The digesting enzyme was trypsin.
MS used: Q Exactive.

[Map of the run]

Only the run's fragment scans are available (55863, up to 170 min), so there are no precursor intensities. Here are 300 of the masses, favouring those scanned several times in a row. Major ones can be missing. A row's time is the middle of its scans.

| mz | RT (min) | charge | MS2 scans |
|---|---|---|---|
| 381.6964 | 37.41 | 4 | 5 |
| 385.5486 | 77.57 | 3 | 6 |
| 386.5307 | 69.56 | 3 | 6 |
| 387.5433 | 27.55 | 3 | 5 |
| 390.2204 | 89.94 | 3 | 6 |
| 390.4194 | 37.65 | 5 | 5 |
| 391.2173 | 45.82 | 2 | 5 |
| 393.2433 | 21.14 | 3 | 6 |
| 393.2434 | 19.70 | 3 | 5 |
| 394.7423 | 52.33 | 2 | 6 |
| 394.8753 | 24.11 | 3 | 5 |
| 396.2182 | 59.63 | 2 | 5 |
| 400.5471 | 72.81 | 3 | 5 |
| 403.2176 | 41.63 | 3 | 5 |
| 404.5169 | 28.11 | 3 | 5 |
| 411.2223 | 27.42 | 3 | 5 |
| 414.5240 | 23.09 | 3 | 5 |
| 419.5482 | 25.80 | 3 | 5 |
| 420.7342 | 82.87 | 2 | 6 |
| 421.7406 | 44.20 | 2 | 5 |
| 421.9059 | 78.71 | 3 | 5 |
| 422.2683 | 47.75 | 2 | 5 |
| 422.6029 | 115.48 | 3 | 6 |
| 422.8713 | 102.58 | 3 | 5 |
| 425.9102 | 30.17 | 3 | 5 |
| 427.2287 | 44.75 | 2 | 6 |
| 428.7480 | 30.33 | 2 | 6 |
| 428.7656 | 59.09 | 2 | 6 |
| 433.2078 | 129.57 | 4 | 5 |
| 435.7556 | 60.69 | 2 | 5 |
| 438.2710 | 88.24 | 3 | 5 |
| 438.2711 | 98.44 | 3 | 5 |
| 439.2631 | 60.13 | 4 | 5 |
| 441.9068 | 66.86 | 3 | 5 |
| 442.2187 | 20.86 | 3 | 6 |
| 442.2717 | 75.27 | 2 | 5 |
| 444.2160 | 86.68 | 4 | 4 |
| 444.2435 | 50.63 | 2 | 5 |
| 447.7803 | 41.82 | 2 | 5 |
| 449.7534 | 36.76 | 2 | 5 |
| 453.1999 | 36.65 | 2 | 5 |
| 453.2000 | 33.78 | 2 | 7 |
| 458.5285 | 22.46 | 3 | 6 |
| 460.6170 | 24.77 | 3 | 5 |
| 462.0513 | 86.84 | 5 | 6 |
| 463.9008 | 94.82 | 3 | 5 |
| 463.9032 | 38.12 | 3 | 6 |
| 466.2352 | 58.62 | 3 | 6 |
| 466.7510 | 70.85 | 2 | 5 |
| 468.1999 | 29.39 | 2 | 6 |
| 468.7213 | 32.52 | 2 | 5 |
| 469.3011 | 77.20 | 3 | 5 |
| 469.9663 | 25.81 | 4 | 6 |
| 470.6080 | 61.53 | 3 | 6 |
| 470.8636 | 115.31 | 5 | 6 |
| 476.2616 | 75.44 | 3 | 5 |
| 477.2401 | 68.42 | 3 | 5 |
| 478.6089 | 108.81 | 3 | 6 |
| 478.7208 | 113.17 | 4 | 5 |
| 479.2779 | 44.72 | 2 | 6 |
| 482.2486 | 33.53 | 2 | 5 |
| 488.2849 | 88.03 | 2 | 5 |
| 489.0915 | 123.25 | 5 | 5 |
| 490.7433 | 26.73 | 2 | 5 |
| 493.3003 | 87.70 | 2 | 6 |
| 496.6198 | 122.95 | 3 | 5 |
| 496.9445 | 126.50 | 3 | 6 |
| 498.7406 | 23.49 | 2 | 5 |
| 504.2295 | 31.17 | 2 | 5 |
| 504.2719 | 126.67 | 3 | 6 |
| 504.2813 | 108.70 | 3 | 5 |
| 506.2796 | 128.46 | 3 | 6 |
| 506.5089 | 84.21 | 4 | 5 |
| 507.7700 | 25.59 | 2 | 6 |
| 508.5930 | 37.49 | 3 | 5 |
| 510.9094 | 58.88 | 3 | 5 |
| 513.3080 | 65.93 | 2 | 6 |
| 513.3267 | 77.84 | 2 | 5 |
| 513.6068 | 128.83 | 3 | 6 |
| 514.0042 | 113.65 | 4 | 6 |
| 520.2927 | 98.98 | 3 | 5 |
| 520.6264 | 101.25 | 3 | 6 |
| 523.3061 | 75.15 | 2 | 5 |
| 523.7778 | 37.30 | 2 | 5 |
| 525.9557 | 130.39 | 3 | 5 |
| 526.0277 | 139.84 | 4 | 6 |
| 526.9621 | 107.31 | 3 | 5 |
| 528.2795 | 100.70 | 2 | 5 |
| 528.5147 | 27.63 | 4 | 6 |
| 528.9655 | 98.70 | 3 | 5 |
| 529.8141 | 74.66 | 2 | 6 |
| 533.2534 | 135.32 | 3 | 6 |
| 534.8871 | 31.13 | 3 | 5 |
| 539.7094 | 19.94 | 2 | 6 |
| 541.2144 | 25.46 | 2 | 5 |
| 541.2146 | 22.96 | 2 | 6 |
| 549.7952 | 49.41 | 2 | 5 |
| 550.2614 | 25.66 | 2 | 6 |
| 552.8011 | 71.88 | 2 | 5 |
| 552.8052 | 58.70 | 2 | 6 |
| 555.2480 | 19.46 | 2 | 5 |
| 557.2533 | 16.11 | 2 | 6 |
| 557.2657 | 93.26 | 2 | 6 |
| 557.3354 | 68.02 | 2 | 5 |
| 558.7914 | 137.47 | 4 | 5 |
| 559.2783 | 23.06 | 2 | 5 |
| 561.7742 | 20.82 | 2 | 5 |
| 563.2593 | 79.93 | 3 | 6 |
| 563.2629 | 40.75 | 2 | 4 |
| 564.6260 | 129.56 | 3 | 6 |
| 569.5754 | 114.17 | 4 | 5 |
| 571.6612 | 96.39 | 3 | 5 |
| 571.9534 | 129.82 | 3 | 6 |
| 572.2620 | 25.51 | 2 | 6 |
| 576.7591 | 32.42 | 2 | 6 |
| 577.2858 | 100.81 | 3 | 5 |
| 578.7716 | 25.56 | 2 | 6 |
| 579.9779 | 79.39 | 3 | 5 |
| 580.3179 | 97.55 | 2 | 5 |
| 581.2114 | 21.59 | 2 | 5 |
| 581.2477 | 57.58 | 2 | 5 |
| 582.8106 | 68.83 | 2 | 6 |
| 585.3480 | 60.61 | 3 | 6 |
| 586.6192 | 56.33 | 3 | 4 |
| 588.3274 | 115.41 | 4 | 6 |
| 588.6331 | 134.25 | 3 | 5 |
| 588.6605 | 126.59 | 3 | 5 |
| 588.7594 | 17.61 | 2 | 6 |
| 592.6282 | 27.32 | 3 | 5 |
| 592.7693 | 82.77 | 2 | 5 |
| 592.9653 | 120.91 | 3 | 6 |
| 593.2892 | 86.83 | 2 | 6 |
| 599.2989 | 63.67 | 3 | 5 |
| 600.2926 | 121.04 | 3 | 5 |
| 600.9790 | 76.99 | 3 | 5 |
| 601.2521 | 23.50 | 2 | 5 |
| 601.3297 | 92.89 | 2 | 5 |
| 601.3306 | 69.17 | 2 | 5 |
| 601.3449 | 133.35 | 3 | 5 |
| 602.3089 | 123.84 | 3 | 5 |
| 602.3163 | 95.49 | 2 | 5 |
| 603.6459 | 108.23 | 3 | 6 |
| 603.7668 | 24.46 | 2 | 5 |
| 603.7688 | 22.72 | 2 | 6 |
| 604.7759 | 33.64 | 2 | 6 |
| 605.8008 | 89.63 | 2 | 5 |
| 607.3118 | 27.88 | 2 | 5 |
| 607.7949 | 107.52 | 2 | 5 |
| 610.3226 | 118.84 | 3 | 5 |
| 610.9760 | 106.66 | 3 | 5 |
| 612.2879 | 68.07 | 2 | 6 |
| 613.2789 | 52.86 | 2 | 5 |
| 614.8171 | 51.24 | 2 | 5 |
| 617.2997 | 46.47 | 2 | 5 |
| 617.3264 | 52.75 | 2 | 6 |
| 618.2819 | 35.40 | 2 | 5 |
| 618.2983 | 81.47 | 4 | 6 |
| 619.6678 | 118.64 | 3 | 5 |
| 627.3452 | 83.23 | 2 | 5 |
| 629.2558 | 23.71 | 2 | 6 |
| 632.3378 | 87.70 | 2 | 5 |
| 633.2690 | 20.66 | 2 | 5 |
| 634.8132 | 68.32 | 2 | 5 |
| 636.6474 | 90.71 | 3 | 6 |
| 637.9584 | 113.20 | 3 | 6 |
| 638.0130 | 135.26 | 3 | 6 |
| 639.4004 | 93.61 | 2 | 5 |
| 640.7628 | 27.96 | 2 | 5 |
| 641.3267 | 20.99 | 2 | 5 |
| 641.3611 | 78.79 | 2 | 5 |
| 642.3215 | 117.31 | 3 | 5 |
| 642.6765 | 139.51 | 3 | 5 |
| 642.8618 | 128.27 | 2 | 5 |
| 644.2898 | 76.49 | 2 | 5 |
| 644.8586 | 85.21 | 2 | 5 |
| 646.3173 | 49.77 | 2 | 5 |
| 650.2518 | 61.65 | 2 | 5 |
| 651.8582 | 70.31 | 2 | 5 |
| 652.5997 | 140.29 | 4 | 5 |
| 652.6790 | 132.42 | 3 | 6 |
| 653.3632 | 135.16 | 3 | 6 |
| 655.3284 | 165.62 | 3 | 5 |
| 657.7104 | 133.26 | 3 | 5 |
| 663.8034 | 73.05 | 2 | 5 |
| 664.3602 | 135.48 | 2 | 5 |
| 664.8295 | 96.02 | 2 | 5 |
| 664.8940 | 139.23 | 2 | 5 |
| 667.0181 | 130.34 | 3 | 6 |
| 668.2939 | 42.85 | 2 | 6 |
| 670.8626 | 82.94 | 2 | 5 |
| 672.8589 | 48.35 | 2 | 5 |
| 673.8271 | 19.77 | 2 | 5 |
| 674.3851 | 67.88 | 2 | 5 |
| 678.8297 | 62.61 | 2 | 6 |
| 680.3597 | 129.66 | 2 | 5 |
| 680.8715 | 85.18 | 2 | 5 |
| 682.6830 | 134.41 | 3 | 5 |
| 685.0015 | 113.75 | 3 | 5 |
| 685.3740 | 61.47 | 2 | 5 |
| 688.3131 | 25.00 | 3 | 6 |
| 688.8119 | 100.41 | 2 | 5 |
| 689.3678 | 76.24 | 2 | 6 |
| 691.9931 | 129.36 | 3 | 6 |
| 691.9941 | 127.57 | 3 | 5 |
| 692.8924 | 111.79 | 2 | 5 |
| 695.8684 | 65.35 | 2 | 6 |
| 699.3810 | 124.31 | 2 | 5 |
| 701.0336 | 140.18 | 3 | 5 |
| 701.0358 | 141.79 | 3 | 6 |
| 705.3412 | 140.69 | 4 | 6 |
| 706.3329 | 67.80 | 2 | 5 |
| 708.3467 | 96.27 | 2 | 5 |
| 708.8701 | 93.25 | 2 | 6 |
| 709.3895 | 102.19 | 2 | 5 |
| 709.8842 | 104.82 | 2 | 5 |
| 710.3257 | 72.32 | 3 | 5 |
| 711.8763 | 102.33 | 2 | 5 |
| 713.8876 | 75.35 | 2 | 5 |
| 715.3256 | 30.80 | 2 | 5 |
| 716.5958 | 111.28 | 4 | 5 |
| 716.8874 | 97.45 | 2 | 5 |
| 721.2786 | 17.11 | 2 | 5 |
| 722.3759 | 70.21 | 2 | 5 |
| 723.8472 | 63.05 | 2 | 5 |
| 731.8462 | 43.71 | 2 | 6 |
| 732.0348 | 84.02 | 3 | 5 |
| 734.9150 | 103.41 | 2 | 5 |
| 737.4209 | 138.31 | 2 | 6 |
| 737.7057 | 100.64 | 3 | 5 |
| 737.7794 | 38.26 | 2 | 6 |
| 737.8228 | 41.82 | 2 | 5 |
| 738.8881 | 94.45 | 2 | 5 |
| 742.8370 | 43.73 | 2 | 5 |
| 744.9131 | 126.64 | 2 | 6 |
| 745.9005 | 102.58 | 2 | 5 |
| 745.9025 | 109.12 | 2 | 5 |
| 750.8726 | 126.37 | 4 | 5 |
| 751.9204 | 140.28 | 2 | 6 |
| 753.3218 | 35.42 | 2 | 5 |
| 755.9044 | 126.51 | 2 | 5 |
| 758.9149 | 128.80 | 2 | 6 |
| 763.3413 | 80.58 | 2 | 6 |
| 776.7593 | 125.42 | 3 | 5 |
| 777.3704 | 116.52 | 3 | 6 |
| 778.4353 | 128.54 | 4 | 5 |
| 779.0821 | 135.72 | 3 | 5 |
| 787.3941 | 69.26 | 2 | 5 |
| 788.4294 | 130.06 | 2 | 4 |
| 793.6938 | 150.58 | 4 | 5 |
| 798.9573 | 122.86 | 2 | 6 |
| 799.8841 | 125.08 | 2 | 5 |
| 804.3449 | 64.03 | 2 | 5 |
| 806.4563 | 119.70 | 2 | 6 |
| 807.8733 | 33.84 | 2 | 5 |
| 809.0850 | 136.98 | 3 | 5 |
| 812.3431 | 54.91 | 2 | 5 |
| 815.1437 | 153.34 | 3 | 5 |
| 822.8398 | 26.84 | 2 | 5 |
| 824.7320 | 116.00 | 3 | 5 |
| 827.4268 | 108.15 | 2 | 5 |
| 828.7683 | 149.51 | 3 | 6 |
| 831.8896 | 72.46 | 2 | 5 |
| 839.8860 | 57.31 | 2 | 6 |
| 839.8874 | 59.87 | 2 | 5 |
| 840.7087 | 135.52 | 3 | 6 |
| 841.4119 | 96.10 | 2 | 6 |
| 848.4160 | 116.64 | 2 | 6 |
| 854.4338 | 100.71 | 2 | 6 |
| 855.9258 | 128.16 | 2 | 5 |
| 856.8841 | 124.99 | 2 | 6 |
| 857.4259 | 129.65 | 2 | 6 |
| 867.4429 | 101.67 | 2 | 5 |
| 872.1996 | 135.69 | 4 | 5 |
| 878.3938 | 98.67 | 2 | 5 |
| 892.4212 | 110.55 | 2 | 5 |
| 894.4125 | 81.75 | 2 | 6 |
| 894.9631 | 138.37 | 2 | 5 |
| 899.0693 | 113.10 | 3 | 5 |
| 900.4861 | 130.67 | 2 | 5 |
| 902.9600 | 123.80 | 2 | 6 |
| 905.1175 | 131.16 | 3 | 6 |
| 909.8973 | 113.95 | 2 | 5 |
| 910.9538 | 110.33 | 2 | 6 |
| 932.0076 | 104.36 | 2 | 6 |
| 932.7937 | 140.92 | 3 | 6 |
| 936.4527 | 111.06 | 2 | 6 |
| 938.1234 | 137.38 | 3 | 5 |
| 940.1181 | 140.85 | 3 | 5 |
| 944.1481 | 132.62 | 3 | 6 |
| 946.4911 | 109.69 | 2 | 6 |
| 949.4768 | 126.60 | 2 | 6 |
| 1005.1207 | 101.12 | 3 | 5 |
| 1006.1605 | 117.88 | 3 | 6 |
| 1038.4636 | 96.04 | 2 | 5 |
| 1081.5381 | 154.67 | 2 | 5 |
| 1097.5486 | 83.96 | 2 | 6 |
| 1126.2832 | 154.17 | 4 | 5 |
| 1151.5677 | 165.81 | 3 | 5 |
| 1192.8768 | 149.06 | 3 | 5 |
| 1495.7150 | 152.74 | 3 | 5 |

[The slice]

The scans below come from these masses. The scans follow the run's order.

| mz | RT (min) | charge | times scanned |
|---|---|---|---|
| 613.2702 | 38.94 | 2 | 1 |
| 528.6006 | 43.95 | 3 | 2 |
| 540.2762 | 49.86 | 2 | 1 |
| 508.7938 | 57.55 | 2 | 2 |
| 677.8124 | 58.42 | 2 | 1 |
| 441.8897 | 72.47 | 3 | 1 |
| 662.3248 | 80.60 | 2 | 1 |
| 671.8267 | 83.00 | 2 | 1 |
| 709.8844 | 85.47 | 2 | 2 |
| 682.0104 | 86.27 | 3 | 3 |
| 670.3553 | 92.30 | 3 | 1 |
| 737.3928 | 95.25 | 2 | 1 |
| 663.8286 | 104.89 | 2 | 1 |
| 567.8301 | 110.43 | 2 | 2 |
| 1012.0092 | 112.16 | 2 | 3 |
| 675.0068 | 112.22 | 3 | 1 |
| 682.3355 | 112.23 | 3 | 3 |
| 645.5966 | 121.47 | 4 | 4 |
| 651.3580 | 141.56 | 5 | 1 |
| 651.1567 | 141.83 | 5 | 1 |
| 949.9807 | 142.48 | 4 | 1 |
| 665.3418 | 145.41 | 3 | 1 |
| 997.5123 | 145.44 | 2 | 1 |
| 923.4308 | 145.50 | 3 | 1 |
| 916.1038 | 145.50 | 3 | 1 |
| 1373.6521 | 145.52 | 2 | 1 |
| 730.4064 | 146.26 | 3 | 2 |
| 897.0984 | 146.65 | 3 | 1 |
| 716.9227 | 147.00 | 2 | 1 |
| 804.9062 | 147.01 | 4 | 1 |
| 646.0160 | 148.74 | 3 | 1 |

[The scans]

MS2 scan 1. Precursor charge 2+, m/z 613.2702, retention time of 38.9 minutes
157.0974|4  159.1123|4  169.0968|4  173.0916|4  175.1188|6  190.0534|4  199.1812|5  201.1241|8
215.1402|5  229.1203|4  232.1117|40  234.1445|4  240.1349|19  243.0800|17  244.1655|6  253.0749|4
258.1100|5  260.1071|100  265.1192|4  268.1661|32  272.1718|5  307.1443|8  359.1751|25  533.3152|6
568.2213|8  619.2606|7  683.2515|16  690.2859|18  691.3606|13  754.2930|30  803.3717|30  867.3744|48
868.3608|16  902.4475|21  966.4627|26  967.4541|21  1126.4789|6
Peak assignments: y2 +C(cam)K (307.14) | y4 +NM(ox) (568.22) | y5 +D (683.25) | y6 +A (754.29) | y7 +I (867.37) | y9 +C(cam)V (1126.48) | b2 +VC(cam) (260.11) | b3 +V (359.18) | y6-CH4SO (690.29) | y7-CH4SO (803.37) | y8-CH4SO (902.45) | a2 (232.11)
ID: VC(cam)VIADNM(ox)C(cam)K
Conf.: almost certain, 99%
Not ruled out: none found

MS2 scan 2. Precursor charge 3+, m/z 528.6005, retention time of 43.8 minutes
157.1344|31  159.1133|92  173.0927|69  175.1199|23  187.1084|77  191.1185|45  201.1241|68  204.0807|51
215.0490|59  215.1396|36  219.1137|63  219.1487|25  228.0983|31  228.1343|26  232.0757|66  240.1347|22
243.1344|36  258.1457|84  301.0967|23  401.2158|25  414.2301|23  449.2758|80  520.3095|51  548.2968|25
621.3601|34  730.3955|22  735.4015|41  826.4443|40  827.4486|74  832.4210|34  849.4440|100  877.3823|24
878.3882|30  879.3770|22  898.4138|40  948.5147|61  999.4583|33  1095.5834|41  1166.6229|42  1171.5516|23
Peak assignments: y4 (449.28) | y5 +A (520.31) | y6 +T (621.36) | y7 +N (735.40) | y8 +N (849.44) | y9 +V (948.51) | y10 +F (1095.58) | y10²⁺ (548.30) | y11 +A (1166.62) | b2 +AC(cam) (232.08) | y8-NH3 (832.42) | b3-H2O (301.10) | a2 (204.08) | internal-SVA-H2O (240.13) | internal-SVA (258.15)
ID: AC(cam)SVAFVNNTASSKK
Conf.: almost certain, 99%
Not ruled out: none found

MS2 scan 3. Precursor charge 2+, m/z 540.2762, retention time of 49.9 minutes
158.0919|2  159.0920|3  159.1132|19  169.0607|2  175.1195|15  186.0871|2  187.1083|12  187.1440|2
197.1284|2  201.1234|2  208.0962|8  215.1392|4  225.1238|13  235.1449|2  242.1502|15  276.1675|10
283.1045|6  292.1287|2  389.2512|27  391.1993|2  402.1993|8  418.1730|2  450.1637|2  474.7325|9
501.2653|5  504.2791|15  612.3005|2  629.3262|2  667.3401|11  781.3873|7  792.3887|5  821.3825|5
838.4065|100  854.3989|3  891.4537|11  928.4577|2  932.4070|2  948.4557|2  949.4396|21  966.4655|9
Peak assignments: y1 +R (175.12) | y2 +T (276.17) | y3 +L (389.25) | y4 +D (504.28) | y5 +Y (667.34) | y6 +N (781.39) | y6²⁺ (391.20) | y7 +G (838.41) | y8 +Q (966.47) | b2 +LQ (242.15) | y1-NH3 (158.09) | y7-NH3 (821.38) | y8-H2O (948.46) | y8-NH3 (949.44) | y8-H2O²⁺ (474.73) | b2-NH3 (225.12) | internal-QG (186.09) | internal-LT-CO (187.14) | internal-LT-H2O (197.13) | internal-LT (215.14) | internal-GNYD (450.16)
ID: LQGNYDLTR
Conf.: almost certain, 99%
Not ruled out: none found

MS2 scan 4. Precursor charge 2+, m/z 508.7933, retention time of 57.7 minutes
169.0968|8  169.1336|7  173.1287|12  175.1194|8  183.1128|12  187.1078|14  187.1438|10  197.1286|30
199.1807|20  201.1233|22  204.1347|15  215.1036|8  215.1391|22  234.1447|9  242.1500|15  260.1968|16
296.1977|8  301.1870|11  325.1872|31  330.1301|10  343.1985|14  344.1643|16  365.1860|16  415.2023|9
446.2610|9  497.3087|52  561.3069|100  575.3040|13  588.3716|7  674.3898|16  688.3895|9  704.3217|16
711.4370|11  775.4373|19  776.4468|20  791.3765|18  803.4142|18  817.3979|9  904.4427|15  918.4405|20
Peak assignments: y3 +M(ox)AK (365.19) | y5 +PV (561.31) | y6 +I (674.39) | y7 +T (775.44) | b3 +AAV (242.15) | b4 +T (343.20) | y2-NH3 (201.12) | y3-CH4SO (301.19) | y5-CH4SO (497.31) | y7-CH4SO (711.44) | b4-H2O (325.19) | internal-PVM(ox) (344.16) | internal-PVM(ox)A (415.20)
ID: AAVTIPVM(ox)AK
Conf.: more likely than not, 75%
Not ruled out: none of these, less likely, 25%

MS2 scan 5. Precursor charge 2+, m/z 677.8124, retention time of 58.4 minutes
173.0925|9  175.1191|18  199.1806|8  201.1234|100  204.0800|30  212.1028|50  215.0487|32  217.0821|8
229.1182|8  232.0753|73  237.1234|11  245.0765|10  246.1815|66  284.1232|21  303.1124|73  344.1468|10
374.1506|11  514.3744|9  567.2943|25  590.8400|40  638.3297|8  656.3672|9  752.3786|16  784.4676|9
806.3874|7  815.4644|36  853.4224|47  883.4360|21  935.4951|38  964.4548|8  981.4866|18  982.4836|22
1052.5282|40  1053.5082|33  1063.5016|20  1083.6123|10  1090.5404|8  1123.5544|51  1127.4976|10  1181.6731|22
Peak assignments: y4 (567.29) | y5 +A (638.33) | y6 +N (752.38) | y7 +T (853.42) | y8 +Q (981.49) | y9 +A (1052.53) | y10 +A (1123.55) | b2 +AC(cam) (232.08) | b3 +A (303.11) | b4 +A (374.15) | y8-NH3 (964.45) | a2 (204.08) | y8+i (982.48)
ID: AC(cam)AAQTNAC(cam)FLK
Conf.: almost certain, 99%
Not ruled out: none found

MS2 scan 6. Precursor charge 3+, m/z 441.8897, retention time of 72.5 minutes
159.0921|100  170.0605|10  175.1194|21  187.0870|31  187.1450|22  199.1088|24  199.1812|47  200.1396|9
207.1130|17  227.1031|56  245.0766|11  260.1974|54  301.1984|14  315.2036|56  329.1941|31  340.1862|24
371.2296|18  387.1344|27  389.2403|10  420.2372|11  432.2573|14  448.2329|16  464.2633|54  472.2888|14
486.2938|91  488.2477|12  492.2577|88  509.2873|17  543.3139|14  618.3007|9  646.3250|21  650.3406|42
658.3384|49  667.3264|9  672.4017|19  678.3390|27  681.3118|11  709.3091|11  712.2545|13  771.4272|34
Peak assignments: y2 +LK (260.20) | y3 +E (389.24) | y4 +P (486.29) | y5 +C(cam) (646.33) | b3 +RAT (329.19) | b4 +Y (492.26) | b5 +W (678.34) | y3-H2O (371.23) | a3 (301.20) | a4 (464.26) | a5 (650.34) | internal-PEL (340.19) | internal-C(cam)PE (387.13) | W immonium (159.09)
ID: RATYWC(cam)PELK
Conf.: almost certain, 99%
Not ruled out: none found

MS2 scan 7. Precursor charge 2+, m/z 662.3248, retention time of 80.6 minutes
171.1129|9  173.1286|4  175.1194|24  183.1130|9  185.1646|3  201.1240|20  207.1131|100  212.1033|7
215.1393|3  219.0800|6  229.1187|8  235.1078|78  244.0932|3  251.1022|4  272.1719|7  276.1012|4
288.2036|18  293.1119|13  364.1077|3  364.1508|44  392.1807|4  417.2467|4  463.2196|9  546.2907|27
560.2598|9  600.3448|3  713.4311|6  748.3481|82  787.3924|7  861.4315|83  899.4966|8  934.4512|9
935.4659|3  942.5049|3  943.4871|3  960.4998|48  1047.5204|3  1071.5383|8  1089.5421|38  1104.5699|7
Peak assignments: y1 +R (175.12) | y2 +L (288.20) | y3 +E (417.25) | y4 +E (546.29) | y6 +SD (748.35) | y7 +L (861.43) | y8 +V (960.50) | y9 +E (1089.54) | b2 +AY (235.11) | b3 +E (364.15) | b4 +V (463.22) | y9-H2O (1071.54) | a2 (207.11) | internal-LS-CO (173.13) | internal-LS-H2O (183.11) | internal-LS (201.12) | internal-EV (229.12) | internal-YE (293.11) | internal-YEV (392.18)
ID: AYEVLSDEELR
Conf.: almost certain, 99%
Not ruled out: none found

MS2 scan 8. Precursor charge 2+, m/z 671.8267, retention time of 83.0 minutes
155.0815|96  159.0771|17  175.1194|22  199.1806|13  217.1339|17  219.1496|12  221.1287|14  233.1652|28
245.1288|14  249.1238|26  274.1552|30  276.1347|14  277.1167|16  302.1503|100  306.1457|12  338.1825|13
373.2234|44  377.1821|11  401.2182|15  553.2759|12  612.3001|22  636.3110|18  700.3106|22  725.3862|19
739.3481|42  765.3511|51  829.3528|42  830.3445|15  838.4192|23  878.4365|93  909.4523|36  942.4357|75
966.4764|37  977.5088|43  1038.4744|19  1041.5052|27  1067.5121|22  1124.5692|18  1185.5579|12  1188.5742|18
Peak assignments: y1 +R (175.12) | y2 +Y (338.18) | y4 +NT (553.28) | y5 +M(ox) (700.31) | y6 +E (829.35) | y7 +L (942.44) | y8 +V (1041.51) | y9 +F (1188.57) | b2 +GP (155.08) | b3 +F (302.15) | b4 +V (401.22) | y5-CH4SO (636.31) | y6-CH4SO (765.35) | y7-CH4SO (878.44) | y8-CH4SO (977.51) | y9-CH4SO (1124.57) | a3 (274.16) | a4 (373.22) | internal-PF-CO (217.13) | internal-PF (245.13)
ID: GPFVLEM(ox)NTYR
Conf.: almost certain, 99%
Not ruled out: none found

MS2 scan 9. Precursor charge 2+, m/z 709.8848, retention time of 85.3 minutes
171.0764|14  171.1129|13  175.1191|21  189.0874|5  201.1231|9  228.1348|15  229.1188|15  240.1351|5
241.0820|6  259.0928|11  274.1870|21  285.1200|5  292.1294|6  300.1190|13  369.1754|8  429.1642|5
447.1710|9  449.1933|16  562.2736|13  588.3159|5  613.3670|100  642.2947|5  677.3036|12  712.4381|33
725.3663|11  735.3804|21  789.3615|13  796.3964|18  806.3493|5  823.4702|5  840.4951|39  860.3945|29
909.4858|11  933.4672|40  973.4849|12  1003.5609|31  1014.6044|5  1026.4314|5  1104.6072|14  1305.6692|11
Peak assignments: y1 +R (175.12) | y2 +V (274.19) | y5 +PLE (613.37) | y6 +V (712.44) | y7 +Q (840.50) | y8 +Y (1003.56) | y9 +T (1104.61) | b2 +IG (171.11) | b3 +G (228.13) | y7-NH3 (823.47) | internal-ST-H2O (171.08) | internal-ST (189.09) | internal-EV-CO (201.12) | internal-EV (229.12) | internal-YQ (292.13)
ID: IGGSTYQVPLEVR
Conf.: almost certain, 99%
Not ruled out: none found

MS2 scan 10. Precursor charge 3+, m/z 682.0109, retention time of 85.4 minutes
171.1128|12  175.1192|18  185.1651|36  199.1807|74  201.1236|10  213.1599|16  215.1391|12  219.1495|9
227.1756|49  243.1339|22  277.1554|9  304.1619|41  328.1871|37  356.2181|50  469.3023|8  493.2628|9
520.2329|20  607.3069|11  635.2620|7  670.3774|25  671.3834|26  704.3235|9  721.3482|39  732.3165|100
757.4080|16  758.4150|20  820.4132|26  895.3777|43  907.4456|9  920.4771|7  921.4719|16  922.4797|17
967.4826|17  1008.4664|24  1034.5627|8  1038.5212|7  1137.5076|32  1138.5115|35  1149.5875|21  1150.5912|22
Peak assignments: y5 (493.26) | y6 +N (607.31) | y6²⁺ (304.16) | y7 +N (721.35) | y9 +FV (967.48) | y10 +A (1038.52) | b2 +AV (171.11) | b8 (820.41) | b9 +S (907.45) | y7-NH3 (704.32)
ID: AVSIM(ox)KACSVAFVNNTASSK
Conf.: highly likely, 90%
Not ruled out: none found

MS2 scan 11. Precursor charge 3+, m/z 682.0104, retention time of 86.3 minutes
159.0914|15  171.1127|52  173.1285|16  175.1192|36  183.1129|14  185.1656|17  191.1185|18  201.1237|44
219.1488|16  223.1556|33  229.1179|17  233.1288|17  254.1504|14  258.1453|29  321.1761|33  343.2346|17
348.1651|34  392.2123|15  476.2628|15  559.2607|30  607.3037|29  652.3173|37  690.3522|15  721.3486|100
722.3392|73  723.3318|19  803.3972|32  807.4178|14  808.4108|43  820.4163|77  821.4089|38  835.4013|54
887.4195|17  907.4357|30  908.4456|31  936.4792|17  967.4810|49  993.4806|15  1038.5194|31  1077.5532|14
The same precursor as scan 10. The peaks in common include scan 10's b2, b9, y6, y7, y9 and y10.
Peak assignments: y3 +SSK (321.18) | y4 +A (392.21) | y6 +NT (607.30) | y7 +N (721.35) | y9 +FV (967.48) | y10 +A (1038.52) | b2 +AV (171.11) | b3 +S (258.15) | b9 (907.44) | b11 +VA (1077.55) | y8-NH3 (803.40) | internal-SI-CO (173.13) | internal-SI-H2O (183.11) | internal-SI (201.12) | b9+i (908.45)
ID: AVSIM(ox)KACSVAFVNNTASSK
Conf.: almost certain, 99%
Not ruled out: none found

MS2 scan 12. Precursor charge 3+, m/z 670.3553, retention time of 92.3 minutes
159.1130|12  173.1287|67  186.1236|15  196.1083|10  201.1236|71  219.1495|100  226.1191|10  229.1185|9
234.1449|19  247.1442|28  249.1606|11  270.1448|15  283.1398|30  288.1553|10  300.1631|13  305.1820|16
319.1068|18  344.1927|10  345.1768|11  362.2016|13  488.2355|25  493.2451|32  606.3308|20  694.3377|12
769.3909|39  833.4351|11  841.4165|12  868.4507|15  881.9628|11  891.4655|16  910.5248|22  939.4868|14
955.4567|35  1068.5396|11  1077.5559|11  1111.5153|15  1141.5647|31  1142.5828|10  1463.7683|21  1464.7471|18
Peak assignments: y2 +SK (234.14) | y3 +Q (362.20) | y4 +M (493.25) | y5 +I (606.33) | y6 +Y (769.39) | y7 +V (868.45) | y8 +A (939.49) | y9 +E (1068.54) | y13 (1463.77) | y16²⁺ +NGK (881.96) | b2 +FV (247.14) | y3-H2O (344.19) | y3-NH3 (345.18) | a2 (219.15) | internal-PQG (283.14)
ID: FVNGKPQGIEAVYIMQSK
Conf.: almost certain, 99%
Not ruled out: none found

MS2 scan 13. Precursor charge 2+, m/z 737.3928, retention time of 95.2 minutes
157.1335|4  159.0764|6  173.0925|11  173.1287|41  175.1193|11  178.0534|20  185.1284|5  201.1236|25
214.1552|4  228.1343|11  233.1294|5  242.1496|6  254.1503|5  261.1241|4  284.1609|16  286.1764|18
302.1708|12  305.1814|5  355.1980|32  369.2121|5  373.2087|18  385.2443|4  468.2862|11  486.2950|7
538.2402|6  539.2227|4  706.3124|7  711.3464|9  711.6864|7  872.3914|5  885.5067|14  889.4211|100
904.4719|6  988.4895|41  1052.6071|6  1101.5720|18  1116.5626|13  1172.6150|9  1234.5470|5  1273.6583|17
Peak assignments: y1 +R (175.12) | y7 (889.42) | y8 +V (988.49) | y9 +I (1101.57) | y10 +A (1172.62) | y11 +T (1273.66) | b2 +TV (201.12) | b3 +T (302.17) | b4 +A (373.21) | b5 +I (486.30) | y7-NH3 (872.39) | b3-H2O (284.16) | b4-H2O (355.20) | b5-H2O (468.29) | a2 (173.13) | internal-AI-CO (157.13) | internal-TA (173.09) | internal-AI (185.13) | internal-PY-CO (233.13) | internal-PY (261.12) | internal-TAI (286.18) | internal-VTAI (385.24)
ID: TVTAIVPYYGYAR
Conf.: almost certain, 99%
Not ruled out: none found

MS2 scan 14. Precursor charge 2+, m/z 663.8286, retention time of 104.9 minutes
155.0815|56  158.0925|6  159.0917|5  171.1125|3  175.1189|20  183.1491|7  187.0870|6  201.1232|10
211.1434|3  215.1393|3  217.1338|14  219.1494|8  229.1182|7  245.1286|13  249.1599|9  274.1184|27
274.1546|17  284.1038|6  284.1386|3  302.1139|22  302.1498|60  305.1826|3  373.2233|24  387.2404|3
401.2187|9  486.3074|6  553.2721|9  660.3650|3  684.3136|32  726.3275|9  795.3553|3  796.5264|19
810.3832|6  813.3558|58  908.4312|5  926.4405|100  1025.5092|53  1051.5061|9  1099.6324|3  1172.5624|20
Relative to scan 8, the neutral mass is about 16.00 Da lighter. The peaks in common include that scan's b2, b3, b4, y1 and y4. Shifted by that mass: that scan's y5 to 684.31, y6 to 813.36, y7 to 926.44, y8 to 1025.51.
Peak assignments: y1 +R (175.12) | y4 +NTY (553.27) | y5 +M (684.31) | y6 +E (813.36) | y7 +L (926.44) | y8 +V (1025.51) | b2 +GP (155.08) | b3 +F (302.15) | b4 +V (401.22) | y1-NH3 (158.09) | y7-H2O (908.43) | b3-H2O (284.14) | a3 (274.15) | a4 (373.22) | internal-PF-CO (217.13) | internal-PF (245.13)
ID: GPFVLEMNTYR
Conf.: almost certain, 99%
Not ruled out: none found

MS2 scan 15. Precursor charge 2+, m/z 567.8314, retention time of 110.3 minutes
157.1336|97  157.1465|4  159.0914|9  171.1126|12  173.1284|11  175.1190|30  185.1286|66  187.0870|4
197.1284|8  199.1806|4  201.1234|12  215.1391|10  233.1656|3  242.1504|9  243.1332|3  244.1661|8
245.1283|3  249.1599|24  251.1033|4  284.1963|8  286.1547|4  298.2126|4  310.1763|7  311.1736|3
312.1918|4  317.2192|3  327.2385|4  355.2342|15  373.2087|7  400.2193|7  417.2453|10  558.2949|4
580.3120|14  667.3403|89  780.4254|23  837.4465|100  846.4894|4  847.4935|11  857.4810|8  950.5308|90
Peak assignments: y1 +R (175.12) | y3 +LE (417.25) | y4 +Y (580.31) | y5 +S (667.34) | y6 +I (780.43) | y7 +G (837.45) | y8 +L (950.53) | b2 +AI (185.13) | b3 +L (298.21) | b4 +G (355.23) | y2-H2O (286.15) | y3-NH3 (400.22) | a2 (157.13) | a4 (327.24) | internal-LG (171.11) | internal-IS-CO (173.13) | internal-IS (201.12) | internal-LE-CO (215.14) | internal-LE (243.13) | internal-SY (251.10) | internal-ILG (284.20)
ID: AILGISYLER
Conf.: almost certain, 99%
Not ruled out: none found

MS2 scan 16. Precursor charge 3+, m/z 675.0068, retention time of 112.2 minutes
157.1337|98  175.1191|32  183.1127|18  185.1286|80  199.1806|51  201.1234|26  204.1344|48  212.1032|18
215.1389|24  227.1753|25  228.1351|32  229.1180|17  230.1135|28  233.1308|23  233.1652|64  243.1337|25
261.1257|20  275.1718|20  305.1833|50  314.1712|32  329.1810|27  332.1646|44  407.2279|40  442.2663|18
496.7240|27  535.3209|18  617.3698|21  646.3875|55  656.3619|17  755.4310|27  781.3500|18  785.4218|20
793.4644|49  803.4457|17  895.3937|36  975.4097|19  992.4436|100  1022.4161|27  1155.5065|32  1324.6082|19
Peak assignments: y2 +GK (204.13) | y3 +A (275.17) | y7 (781.35) | y8 +N (895.39) | y9 +P (992.44) | y9²⁺ (496.72) | y10 +Y (1155.51) | b2 +AL (185.13) | b3 +E (314.17) | b6 +ITQ (656.36) | b7 +V (755.43) | y9-NH3 (975.41) | a2 (157.13) | internal-PN (212.10) | internal-IT (215.14) | internal-QV (228.14) | internal-TQ (230.11) | internal-YP-CO (233.13) | internal-LE (243.13) | internal-YP (261.13) | internal-TQV (329.18) | internal-ITQV (442.27)
ID: ALEITQVLYPNDNNYAGK
Conf.: almost certain, 99%
Not ruled out: none found

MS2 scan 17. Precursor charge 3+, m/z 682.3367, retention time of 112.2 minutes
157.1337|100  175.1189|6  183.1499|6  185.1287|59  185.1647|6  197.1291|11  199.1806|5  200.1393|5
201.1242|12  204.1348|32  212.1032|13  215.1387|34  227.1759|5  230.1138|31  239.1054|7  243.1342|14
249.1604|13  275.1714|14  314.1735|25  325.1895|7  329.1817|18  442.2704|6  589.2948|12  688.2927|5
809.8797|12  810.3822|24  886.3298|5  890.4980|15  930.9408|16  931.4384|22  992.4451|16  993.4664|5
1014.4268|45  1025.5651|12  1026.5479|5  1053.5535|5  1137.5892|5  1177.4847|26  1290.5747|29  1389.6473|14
Against scan 16, this peptide measures about 21.99 Da heavier. Recurring here: scan 16's b2, b3, y2 and y3. Moved by the same mass: that scan's y9 to 1014.43, y10 to 1177.48.
Peak assignments: y2 +GK (204.13) | y3 +A (275.17) | y9 (1014.43) | y10 +Y (1177.48) | y11 +L (1290.57) | y12 +V (1389.65) | y14²⁺ +TQ (809.88) | y16²⁺ +EI (930.94) | b2 +AL (185.13) | b3 +E (314.17) | a2 (157.13) | internal-IT-H2O (197.13) | internal-PN (212.10) | internal-IT (215.14) | internal-TQ (230.11) | internal-LE (243.13) | internal-TQV (329.18) | internal-ITQV (442.27) | y14²⁺+i (810.38) | y16²⁺+i (931.44)
ID: ALEITQVLYPNDNNYAGK with a sodium ion in place of a proton (+21.982 Da) (unlocalised)
Conf.: highly likely, 90%
Not ruled out: none found

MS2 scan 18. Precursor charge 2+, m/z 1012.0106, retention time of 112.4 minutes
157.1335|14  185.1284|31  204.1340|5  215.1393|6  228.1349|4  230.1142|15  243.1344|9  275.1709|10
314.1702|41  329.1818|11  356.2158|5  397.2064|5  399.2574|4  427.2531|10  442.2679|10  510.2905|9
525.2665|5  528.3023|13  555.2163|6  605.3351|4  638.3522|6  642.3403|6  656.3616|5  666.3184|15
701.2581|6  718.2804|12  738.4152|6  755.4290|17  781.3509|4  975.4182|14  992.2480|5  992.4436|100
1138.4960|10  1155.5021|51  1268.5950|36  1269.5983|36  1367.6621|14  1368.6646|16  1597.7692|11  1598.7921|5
The same neutral mass as scan 16, in a different charge state and at about the same time. The peaks in common include scan 16's b3, b6, b7, y2, y3, y7, y9 and y10.
Peak assignments: y2 +GK (204.13) | y3 +A (275.17) | y6 +NNY (666.32) | y7 +D (781.35) | y9 +PN (992.44) | y10 +Y (1155.50) | y11 +L (1268.60) | y12 +V (1367.66) | b2 +AL (185.13) | b3 +E (314.17) | b4 +I (427.25) | b5 +T (528.30) | b6 +Q (656.36) | b7 +V (755.43) | y9-NH3 (975.42) | b5-H2O (510.29) | b6-H2O (638.35) | a2 (157.13) | a4 (399.26) | internal-IT (215.14) | internal-QV (228.13) | internal-TQ (230.11) | internal-LE (243.13) | internal-TQV (329.18) | internal-LEI (356.22) | internal-ITQV (442.27) | internal-PNDNN (555.22) | internal-PNDNNY (718.28) | y11+i (1269.60) | y12+i (1368.66)
ID: ALEITQVLYPNDNNYAGK
Conf.: almost certain, 99%
Not ruled out: none found

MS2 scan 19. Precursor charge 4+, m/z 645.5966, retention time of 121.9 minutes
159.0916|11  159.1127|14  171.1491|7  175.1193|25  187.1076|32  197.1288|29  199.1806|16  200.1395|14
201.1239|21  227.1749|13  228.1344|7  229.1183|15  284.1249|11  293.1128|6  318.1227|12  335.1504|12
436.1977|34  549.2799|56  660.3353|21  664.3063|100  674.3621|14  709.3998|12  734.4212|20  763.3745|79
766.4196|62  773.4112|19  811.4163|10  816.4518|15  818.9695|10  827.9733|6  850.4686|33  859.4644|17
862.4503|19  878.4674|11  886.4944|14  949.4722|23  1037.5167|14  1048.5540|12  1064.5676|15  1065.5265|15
Peak assignments: y1 +R (175.12) | y2 +C(cam) (335.15) | y3 +T (436.20) | y4 +L (549.28) | y5 +D (664.31) | y6 +V (763.37) | y7 +V (862.45) | y8 +S (949.47) | y9 +V (1048.55) | b2 +GK(me) (200.14) | b14²⁺ (766.42) | b16²⁺ +VS (859.46) | y2-NH3 (318.12) | b16-H2O²⁺ (850.47) | internal-VS-CO (159.11) | internal-VS (187.11) | internal-VP (197.13) | internal-D(me)V-CO (201.12) | internal-D(me)V (229.12)
ID: GK(me)LTGM(ox)AFRVPTID(me)VSVVDLTC(cam)R
Conf.: less likely, 25%
Not ruled out: GK(me)LTGM(ox)AFR(me)VPTIDVSVVDLTC(cam)R, less likely, 15%; none of these, about even, 60%

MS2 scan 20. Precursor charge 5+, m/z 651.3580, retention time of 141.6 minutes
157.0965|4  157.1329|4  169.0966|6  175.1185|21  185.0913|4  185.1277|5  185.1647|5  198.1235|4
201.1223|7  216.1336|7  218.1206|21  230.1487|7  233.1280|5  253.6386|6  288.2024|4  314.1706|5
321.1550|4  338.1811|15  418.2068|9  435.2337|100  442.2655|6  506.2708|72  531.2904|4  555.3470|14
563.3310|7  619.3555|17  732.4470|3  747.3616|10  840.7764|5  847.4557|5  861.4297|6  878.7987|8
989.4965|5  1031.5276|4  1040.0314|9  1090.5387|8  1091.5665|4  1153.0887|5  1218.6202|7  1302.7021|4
Peak assignments: y1 +R (175.12) | y2 +Y (338.18) | y3 +P (435.23) | y3²⁺ (218.12) | y4 +A (506.27) | y4²⁺ (253.64) | y5 +L (619.36) | b2 +KS (216.13) | b3²⁺ +P (157.10) | b5 +AF (531.29) | y2-NH3 (321.16) | y3-NH3 (418.21) | b2-H2O (198.12) | internal-LA-CO (157.13) | internal-PA (169.10) | internal-SP (185.09) | internal-LA (185.13) | internal-SI (201.12) | internal-TK (230.15) | internal-VVD (314.17) | internal-KVVD (442.27)
ID: KSPAFTELETKPSIFETGIKVVDLLAPYR with an M+3 precursor
Conf.: highly likely, 90%
Not ruled out: none found

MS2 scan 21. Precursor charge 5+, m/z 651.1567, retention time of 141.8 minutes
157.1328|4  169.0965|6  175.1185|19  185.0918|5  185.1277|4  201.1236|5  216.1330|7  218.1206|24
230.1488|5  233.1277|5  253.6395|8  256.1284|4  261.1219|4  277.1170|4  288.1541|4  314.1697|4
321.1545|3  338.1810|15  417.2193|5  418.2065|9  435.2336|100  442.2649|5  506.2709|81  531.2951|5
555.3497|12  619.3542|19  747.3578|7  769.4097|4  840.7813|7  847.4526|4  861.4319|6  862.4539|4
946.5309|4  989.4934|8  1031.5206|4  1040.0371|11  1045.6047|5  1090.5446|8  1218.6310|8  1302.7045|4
Peak assignments: y1 +R (175.12) | y2 +Y (338.18) | y3 +P (435.23) | y3²⁺ (218.12) | y4 +A (506.27) | y4²⁺ (253.64) | y5 +L (619.35) | y8 +VDL (946.53) | y9 +V (1045.60) | b2 +KS (216.13) | b5 +PAF (531.30) | y2-NH3 (321.15) | y3-NH3 (418.21) | internal-LA-CO (157.13) | internal-PA (169.10) | internal-SP (185.09) | internal-LA (185.13) | internal-SI (201.12) | internal-TK (230.15) | internal-PY-CO (233.13) | internal-SPA (256.13) | internal-PY (261.12) | internal-FE (277.12) | internal-VVD (314.17) | internal-KVVD (442.26)
ID: KSPAFTELETKPSIFETGIKVVDLLAPYR with an M+2 precursor
Conf.: highly likely, 90%
Not ruled out: none found

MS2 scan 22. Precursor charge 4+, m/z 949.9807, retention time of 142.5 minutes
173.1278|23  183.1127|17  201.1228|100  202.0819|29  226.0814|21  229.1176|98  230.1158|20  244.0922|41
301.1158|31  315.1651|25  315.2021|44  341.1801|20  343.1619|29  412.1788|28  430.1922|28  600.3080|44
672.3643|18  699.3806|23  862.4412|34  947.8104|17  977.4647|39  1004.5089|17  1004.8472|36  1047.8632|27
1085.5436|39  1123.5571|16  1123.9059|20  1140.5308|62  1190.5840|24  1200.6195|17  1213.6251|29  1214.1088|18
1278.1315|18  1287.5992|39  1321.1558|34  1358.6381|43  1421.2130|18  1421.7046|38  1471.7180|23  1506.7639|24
Peak assignments: y3 +PAK (315.20) | y6 +GNN (600.31) | y7 +V (699.38) | y8 +Y (862.44) | y9 +D (977.46) | y10 +Y (1140.53) | y11 +F (1287.60) | y12 +A (1358.64) | y13 +L (1471.72) | y23²⁺ (1321.16) | y25²⁺ +SL (1421.21) | y25³⁺ (947.81) | y27³⁺ +GL (1004.51) | b2 +VE (229.12) | b3 +N (343.16) | b4 +S (430.19) | b29³⁺ (1085.54) | b30³⁺ +N (1123.56) | b4-H2O (412.18) | a2 (201.12) | a3 (315.17) | internal-NS (202.08) | internal-EN-H2O (226.08) | internal-EN (244.09) | internal-NEG (301.12) | internal-PDK (341.18) | y27³⁺+i (1004.85) | y25²⁺+i (1421.70)
ID: VENSLNEGLSLSEAWSRIPDKLAFYDYVGNNPAK
Conf.: highly likely, 90%
Not ruled out: none found

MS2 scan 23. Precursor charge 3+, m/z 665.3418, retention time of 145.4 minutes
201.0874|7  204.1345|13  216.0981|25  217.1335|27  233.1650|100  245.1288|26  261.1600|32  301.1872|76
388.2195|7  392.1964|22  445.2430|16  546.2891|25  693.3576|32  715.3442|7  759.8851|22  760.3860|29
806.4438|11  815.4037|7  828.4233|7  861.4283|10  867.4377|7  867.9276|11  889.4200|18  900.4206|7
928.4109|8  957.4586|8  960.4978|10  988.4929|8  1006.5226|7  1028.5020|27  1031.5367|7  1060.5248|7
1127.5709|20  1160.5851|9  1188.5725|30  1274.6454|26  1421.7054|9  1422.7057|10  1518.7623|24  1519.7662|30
Peak assignments: y2 +GK (204.13) | y3 +P (301.19) | y4 +S (388.22) | y5 +G (445.24) | y6 +T (546.29) | y7 +F (693.36) | y8 +I (806.44) | y9 +E(na) (957.46) | y10 +A (1028.50) | y11 +V (1127.57) | y12 +F (1274.65) | y13 +F (1421.71) | y14 +P (1518.76) | y14²⁺ (759.89) | b2 +FL (261.16) | b7 (867.44) | b10 +VAE(na) (1188.57) | y15-NH3²⁺ (815.40) | a2 (233.17) | internal-SQ (216.10) | internal-PF-CO (217.13) | internal-PF (245.13) | internal-PFF (392.20) | y14²⁺+i (760.39) | y13+i (1422.71) | y14+i (1519.77)
ID: FLSQPFFVAEIFTGSPGK with a sodium ion in place of a proton (+21.982 Da); the site is not settled
Conf.: highly likely, 90%
Not ruled out: none found

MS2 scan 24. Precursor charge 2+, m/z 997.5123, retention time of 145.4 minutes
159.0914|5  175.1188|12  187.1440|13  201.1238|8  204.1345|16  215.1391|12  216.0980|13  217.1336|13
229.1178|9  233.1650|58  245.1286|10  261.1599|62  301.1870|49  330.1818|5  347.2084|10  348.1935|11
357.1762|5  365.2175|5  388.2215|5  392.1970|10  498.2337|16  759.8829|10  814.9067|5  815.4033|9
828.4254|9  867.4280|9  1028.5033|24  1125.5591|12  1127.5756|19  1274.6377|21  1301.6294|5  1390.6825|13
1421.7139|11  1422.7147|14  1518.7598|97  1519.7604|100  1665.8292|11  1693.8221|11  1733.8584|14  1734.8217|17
Same neutral mass as scan 23, in a different charge state and at about the same time. The peaks in common include scan 23's y3, y4, y10, y11, y12, y13, y14 and y14²⁺.
Peak assignments: y2 +GK (204.13) | y3 +P (301.19) | y4 +S (388.22) | y10 (1028.50) | y11 +V (1127.58) | y12 +F (1274.64) | y13 +F (1421.71) | y14 +P (1518.76) | y14²⁺ (759.88) | y16 +SQ (1733.86) | b2 +FL (261.16) | b3 +S (348.19) | b15 (1693.82) | y15-H2O²⁺ (814.91) | y15-NH3²⁺ (815.40) | b3-H2O (330.18) | a2 (233.17) | a15 (1665.83) | internal-LS (201.12) | internal-SQ (216.10) | internal-PF-CO (217.13) | internal-PF (245.13) | internal-PFF (392.20) | y13+i (1422.71) | y14+i (1519.76)
ID: FLSQPFFVAEIFTGSPGK and a sodium ion in place of a proton (+21.982 Da), position not fixed by the fragments
Conf.: highly likely, 90%
Not ruled out: none found

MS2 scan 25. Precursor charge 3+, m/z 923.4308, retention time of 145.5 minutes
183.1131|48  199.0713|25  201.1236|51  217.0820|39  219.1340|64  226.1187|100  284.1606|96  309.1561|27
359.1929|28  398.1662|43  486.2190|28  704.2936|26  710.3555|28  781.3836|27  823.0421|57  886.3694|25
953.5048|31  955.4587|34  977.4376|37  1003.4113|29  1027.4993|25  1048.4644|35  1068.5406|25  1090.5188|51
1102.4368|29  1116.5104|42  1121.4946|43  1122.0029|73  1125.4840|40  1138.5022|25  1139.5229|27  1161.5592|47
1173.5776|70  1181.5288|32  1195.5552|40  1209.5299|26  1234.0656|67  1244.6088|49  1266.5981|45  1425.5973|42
Peak assignments: y2 +LS (219.13) | y9 (953.50) | y11 +GY (1173.58) | y12 +A (1244.61) | y19²⁺ (955.46) | y22²⁺ +GDC(cam) (1121.49) | y24²⁺ +PQ (1234.07) | y24³⁺ (823.04) | b2 +LS (201.12) | b10 (1003.41) | b11 +L (1116.51) | b14 +ASE(na) (1425.60) | y4-H2O (359.19) | b2-H2O (183.11) | b3-H2O (284.16) | internal-PQ (226.12) | internal-PQGD (398.17) | y22²⁺+i (1122.00)
ID: LSTPQGDC(cam)SGLASEVAGYFDKVSSALS and a sodium ion in place of a proton (+21.982 Da), position not fixed by the fragments
Conf.: about even, 40%
Not ruled out: none of these, about even, 60%

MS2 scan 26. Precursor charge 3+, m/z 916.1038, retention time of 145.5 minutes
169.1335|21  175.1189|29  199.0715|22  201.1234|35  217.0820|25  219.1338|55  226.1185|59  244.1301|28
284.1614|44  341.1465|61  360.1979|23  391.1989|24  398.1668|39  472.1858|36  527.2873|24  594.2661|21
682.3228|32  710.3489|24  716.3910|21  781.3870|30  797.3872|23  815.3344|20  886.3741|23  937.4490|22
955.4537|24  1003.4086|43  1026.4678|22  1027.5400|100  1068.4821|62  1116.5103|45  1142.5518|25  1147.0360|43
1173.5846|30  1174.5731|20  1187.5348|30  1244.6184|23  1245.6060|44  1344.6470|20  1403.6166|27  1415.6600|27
Peak assignments: y2 +LS (219.13) | y11 (1173.58) | y12 +A (1244.62) | b2 +LS (201.12) | b5 +TPQ (527.29) | b10 (1003.41) | b11 +L (1116.51) | b12 +A (1187.53) | b14 +SE (1403.62) | b3-H2O (284.16) | internal-FDK (391.20) | internal-PQGD (398.17)
ID: LSTPQGDC(cam)SGLASEVAGYFDKVSSALS
Conf.: highly likely, 90%
Not ruled out: none found

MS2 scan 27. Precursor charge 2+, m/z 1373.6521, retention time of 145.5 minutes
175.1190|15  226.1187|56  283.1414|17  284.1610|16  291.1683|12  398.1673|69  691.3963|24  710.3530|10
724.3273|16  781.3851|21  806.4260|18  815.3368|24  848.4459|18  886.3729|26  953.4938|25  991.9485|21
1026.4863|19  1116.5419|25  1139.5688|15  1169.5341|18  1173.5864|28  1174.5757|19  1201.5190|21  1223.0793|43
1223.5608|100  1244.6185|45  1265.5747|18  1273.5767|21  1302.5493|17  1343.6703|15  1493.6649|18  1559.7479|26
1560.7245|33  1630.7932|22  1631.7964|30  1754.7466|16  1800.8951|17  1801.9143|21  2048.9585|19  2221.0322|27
Peak assignments: y7 (691.40) | y8 +D (806.43) | y9 +F (953.49) | y10 +Y (1116.54) | y11 +G (1173.59) | y12 +A (1244.62) | y13 +V (1343.67) | y15 +SE (1559.75) | y16 +A (1630.79) | y18 +GL (1800.90) | y24²⁺ (1223.08) | y25²⁺ +T (1273.58) | b3-H2O (284.16) | b12-H2O (1169.53) | internal-PQG (283.14) | internal-PQGD (398.17) | y16+i (1631.80)
ID: LSTPQGDC(cam)SGLASEVAGYFDKVSSALS
Conf.: highly likely, 90%
Not ruled out: none found

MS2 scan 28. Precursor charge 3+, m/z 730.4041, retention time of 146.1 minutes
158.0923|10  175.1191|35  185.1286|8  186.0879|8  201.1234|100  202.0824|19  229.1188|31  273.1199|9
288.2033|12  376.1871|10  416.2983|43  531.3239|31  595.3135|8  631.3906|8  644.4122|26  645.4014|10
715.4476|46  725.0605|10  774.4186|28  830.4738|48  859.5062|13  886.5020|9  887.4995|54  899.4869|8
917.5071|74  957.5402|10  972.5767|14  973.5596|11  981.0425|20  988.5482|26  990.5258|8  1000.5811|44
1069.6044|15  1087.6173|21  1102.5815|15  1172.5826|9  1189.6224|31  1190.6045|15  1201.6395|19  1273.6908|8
Peak assignments: y1 +R (175.12) | y2 +I (288.20) | y3 +K (416.30) | y4 +D (531.32) | y5 +L (644.41) | y6 +A (715.45) | y7 +D (830.47) | y8 +S (917.51) | y9 +A (988.55) | y10 +N (1102.58) | y11 +S (1189.62) | y11²⁺ (595.31) | y17²⁺ (981.04) | b2 +DI (229.12) | b3 +F (376.19) | b6 +LRE (774.42) | b7 +L (887.50) | b8 +I (1000.58) | b9 +S (1087.62) | y1-NH3 (158.09) | y8-H2O (899.49) | y11-NH3 (1172.58) | b9-H2O (1069.60) | a2 (201.12) | a7 (859.51) | internal-AL (185.13) | internal-NA (186.09) | internal-SN (202.08) | internal-SNA (273.12)
ID: DIFLRELISNASDALDKIR
Conf.: less likely, 35%
Not ruled out: EVFLRELISNASDALDKLR, less likely, 10%; none of these, about even, 55%

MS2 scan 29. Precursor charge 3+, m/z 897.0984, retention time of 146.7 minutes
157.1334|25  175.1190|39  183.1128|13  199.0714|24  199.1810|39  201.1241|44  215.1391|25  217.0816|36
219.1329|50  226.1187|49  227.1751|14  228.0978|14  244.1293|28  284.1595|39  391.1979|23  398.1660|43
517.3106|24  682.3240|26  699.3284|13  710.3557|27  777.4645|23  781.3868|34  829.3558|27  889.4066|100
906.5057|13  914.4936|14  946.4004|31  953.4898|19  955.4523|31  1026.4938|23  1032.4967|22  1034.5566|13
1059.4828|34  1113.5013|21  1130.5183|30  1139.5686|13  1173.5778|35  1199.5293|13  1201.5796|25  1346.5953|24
Compared with scan 26, the neutral mass is about 57.02 Da lighter. Recurring here: that scan's b2, y2 and y11. Shifted by that mass: scan 26's b10 to 946.40, b11 to 1059.48, b12 to 1130.52, b14 to 1346.60.
Peak assignments: y2 +LS (219.13) | y9 (953.49) | y11 +GY (1173.58) | b2 +LS (201.12) | b7 (699.33) | b10 +CSG (946.40) | b11 +L (1059.48) | b12 +A (1130.52) | b14 +SE (1346.60) | b22²⁺ (1113.50) | b2-H2O (183.11) | b3-H2O (284.16) | b13-H2O (1199.53) | internal-FDK (391.20) | internal-PQGD (398.17)
ID: LSTPQGDCSGLASEVAGYFDKVSSALS
Conf.: highly likely, 90%
Not ruled out: none found

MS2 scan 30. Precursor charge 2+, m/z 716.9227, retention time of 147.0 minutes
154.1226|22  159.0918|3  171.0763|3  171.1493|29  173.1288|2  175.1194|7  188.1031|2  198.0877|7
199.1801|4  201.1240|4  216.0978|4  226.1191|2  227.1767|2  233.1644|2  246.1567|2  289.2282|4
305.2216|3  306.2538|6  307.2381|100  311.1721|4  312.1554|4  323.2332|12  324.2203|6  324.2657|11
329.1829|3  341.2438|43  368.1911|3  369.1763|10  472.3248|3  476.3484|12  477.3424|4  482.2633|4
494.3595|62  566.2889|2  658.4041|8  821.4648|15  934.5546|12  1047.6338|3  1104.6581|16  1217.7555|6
Peak assignments: y1 +R (175.12) | y2 +A (246.16) | y4 +LL (472.32) | y5 +W (658.40) | y6 +Y (821.46) | y7 +L (934.55) | y8 +L (1047.63) | y9 +G (1104.66) | b2 +QS (216.10) | b3 +I (329.18) | b2-H2O (198.09) | b3-H2O (311.17) | b3-NH3 (312.16) | b4-H2O (368.19) | b4-NH3 (369.18) | b5-NH3 (482.26) | a2 (188.10) | W immonium (159.09)
ID: QSIGLLYWLLAR
Conf.: highly likely, 90%
Not ruled out: none found

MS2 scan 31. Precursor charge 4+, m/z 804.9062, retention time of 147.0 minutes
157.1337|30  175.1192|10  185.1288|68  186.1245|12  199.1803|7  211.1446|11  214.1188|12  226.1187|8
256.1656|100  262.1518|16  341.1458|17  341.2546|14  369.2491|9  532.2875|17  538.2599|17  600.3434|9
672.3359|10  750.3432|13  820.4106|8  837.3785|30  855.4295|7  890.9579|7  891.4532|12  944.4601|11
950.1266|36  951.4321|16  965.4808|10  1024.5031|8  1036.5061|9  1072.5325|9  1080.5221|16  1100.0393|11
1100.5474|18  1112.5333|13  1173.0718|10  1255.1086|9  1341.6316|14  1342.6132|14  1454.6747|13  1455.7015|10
Peak assignments: none
ID: not identified

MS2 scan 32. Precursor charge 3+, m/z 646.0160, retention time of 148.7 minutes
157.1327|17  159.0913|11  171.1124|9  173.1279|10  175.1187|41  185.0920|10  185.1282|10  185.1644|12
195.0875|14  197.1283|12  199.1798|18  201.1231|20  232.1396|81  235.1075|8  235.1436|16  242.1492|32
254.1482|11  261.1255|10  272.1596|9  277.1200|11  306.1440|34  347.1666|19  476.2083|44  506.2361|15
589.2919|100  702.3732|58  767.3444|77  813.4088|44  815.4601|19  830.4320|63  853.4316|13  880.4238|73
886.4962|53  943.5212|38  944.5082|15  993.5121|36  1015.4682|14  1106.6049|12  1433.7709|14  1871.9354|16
Peak assignments: y1 +R (175.12) | y2 +G (232.14) | y3 +D (347.17) | y4 +E (476.21) | y5 +L (589.29) | y6 +I (702.37) | y7 +Q (830.43) | y8 +L (943.52) | b2 +GH (195.09) | b5 +PDV (506.24) | b7 +FN (767.34) | b8 +L (880.42) | b9 +L (993.51) | b10 +L (1106.60) | y7-NH3 (813.41) | internal-LQ (242.15)
ID: GHPDVFNLLLQILEDGR
Conf.: almost certain, 99%
Not ruled out: none found

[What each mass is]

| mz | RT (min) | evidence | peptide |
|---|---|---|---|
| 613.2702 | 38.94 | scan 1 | VC(cam)VIADNM(ox)C(cam)K |
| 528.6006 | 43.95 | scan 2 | AC(cam)SVAFVNNTASSKK |
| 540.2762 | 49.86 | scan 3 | LQGNYDLTR |
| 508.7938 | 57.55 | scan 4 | AAVTIPVM(ox)AK (uncertain) |
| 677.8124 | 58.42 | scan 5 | AC(cam)AAQTNAC(cam)FLK |
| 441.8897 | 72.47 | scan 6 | RATYWC(cam)PELK |
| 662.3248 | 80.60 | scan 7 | AYEVLSDEELR |
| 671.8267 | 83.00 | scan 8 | GPFVLEM(ox)NTYR |
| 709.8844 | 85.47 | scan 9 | IGGSTYQVPLEVR |
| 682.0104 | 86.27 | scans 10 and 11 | AVSIM(ox)KACSVAFVNNTASSK |
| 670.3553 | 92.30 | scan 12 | FVNGKPQGIEAVYIMQSK |
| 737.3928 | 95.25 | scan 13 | TVTAIVPYYGYAR |
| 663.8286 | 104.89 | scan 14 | GPFVLEMNTYR |
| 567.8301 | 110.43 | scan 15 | AILGISYLER |
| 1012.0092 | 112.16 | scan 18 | ALEITQVLYPNDNNYAGK |
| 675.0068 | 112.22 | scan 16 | ALEITQVLYPNDNNYAGK |
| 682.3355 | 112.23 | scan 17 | ALEITQVLYPNDNNYAGK, carrying a sodium ion in place of a proton (+21.982 Da) at an undetermined site |
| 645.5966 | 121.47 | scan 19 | GK(me)LTGM(ox)AFRVPTID(me)VSVVDLTC(cam)R (only a guess) |
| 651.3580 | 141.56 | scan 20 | KSPAFTELETKPSIFETGIKVVDLLAPYR with an M+3 precursor |
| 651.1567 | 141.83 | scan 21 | KSPAFTELETKPSIFETGIKVVDLLAPYR with an M+2 precursor |
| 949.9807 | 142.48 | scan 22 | VENSLNEGLSLSEAWSRIPDKLAFYDYVGNNPAK |
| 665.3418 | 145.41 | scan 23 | FLSQPFFVAEIFTGSPGK and a sodium ion in place of a proton (+21.982 Da), position not fixed by the fragments |
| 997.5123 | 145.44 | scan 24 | FLSQPFFVAEIFTGSPGK plus a sodium ion in place of a proton (+21.982 Da), site not determined |
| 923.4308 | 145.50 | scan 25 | LSTPQGDC(cam)SGLASEVAGYFDKVSSALS plus a sodium ion in place of a proton (+21.982 Da), site not determined (only a guess) |
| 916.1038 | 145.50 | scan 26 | LSTPQGDC(cam)SGLASEVAGYFDKVSSALS |
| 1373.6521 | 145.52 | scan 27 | LSTPQGDC(cam)SGLASEVAGYFDKVSSALS |
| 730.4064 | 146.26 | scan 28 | DIFLRELISNASDALDKIR (only a guess) |
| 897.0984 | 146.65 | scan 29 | LSTPQGDCSGLASEVAGYFDKVSSALS |
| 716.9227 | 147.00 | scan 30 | QSIGLLYWLLAR |
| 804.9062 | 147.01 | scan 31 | unknown |
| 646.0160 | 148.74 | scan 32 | GHPDVFNLLLQILEDGR |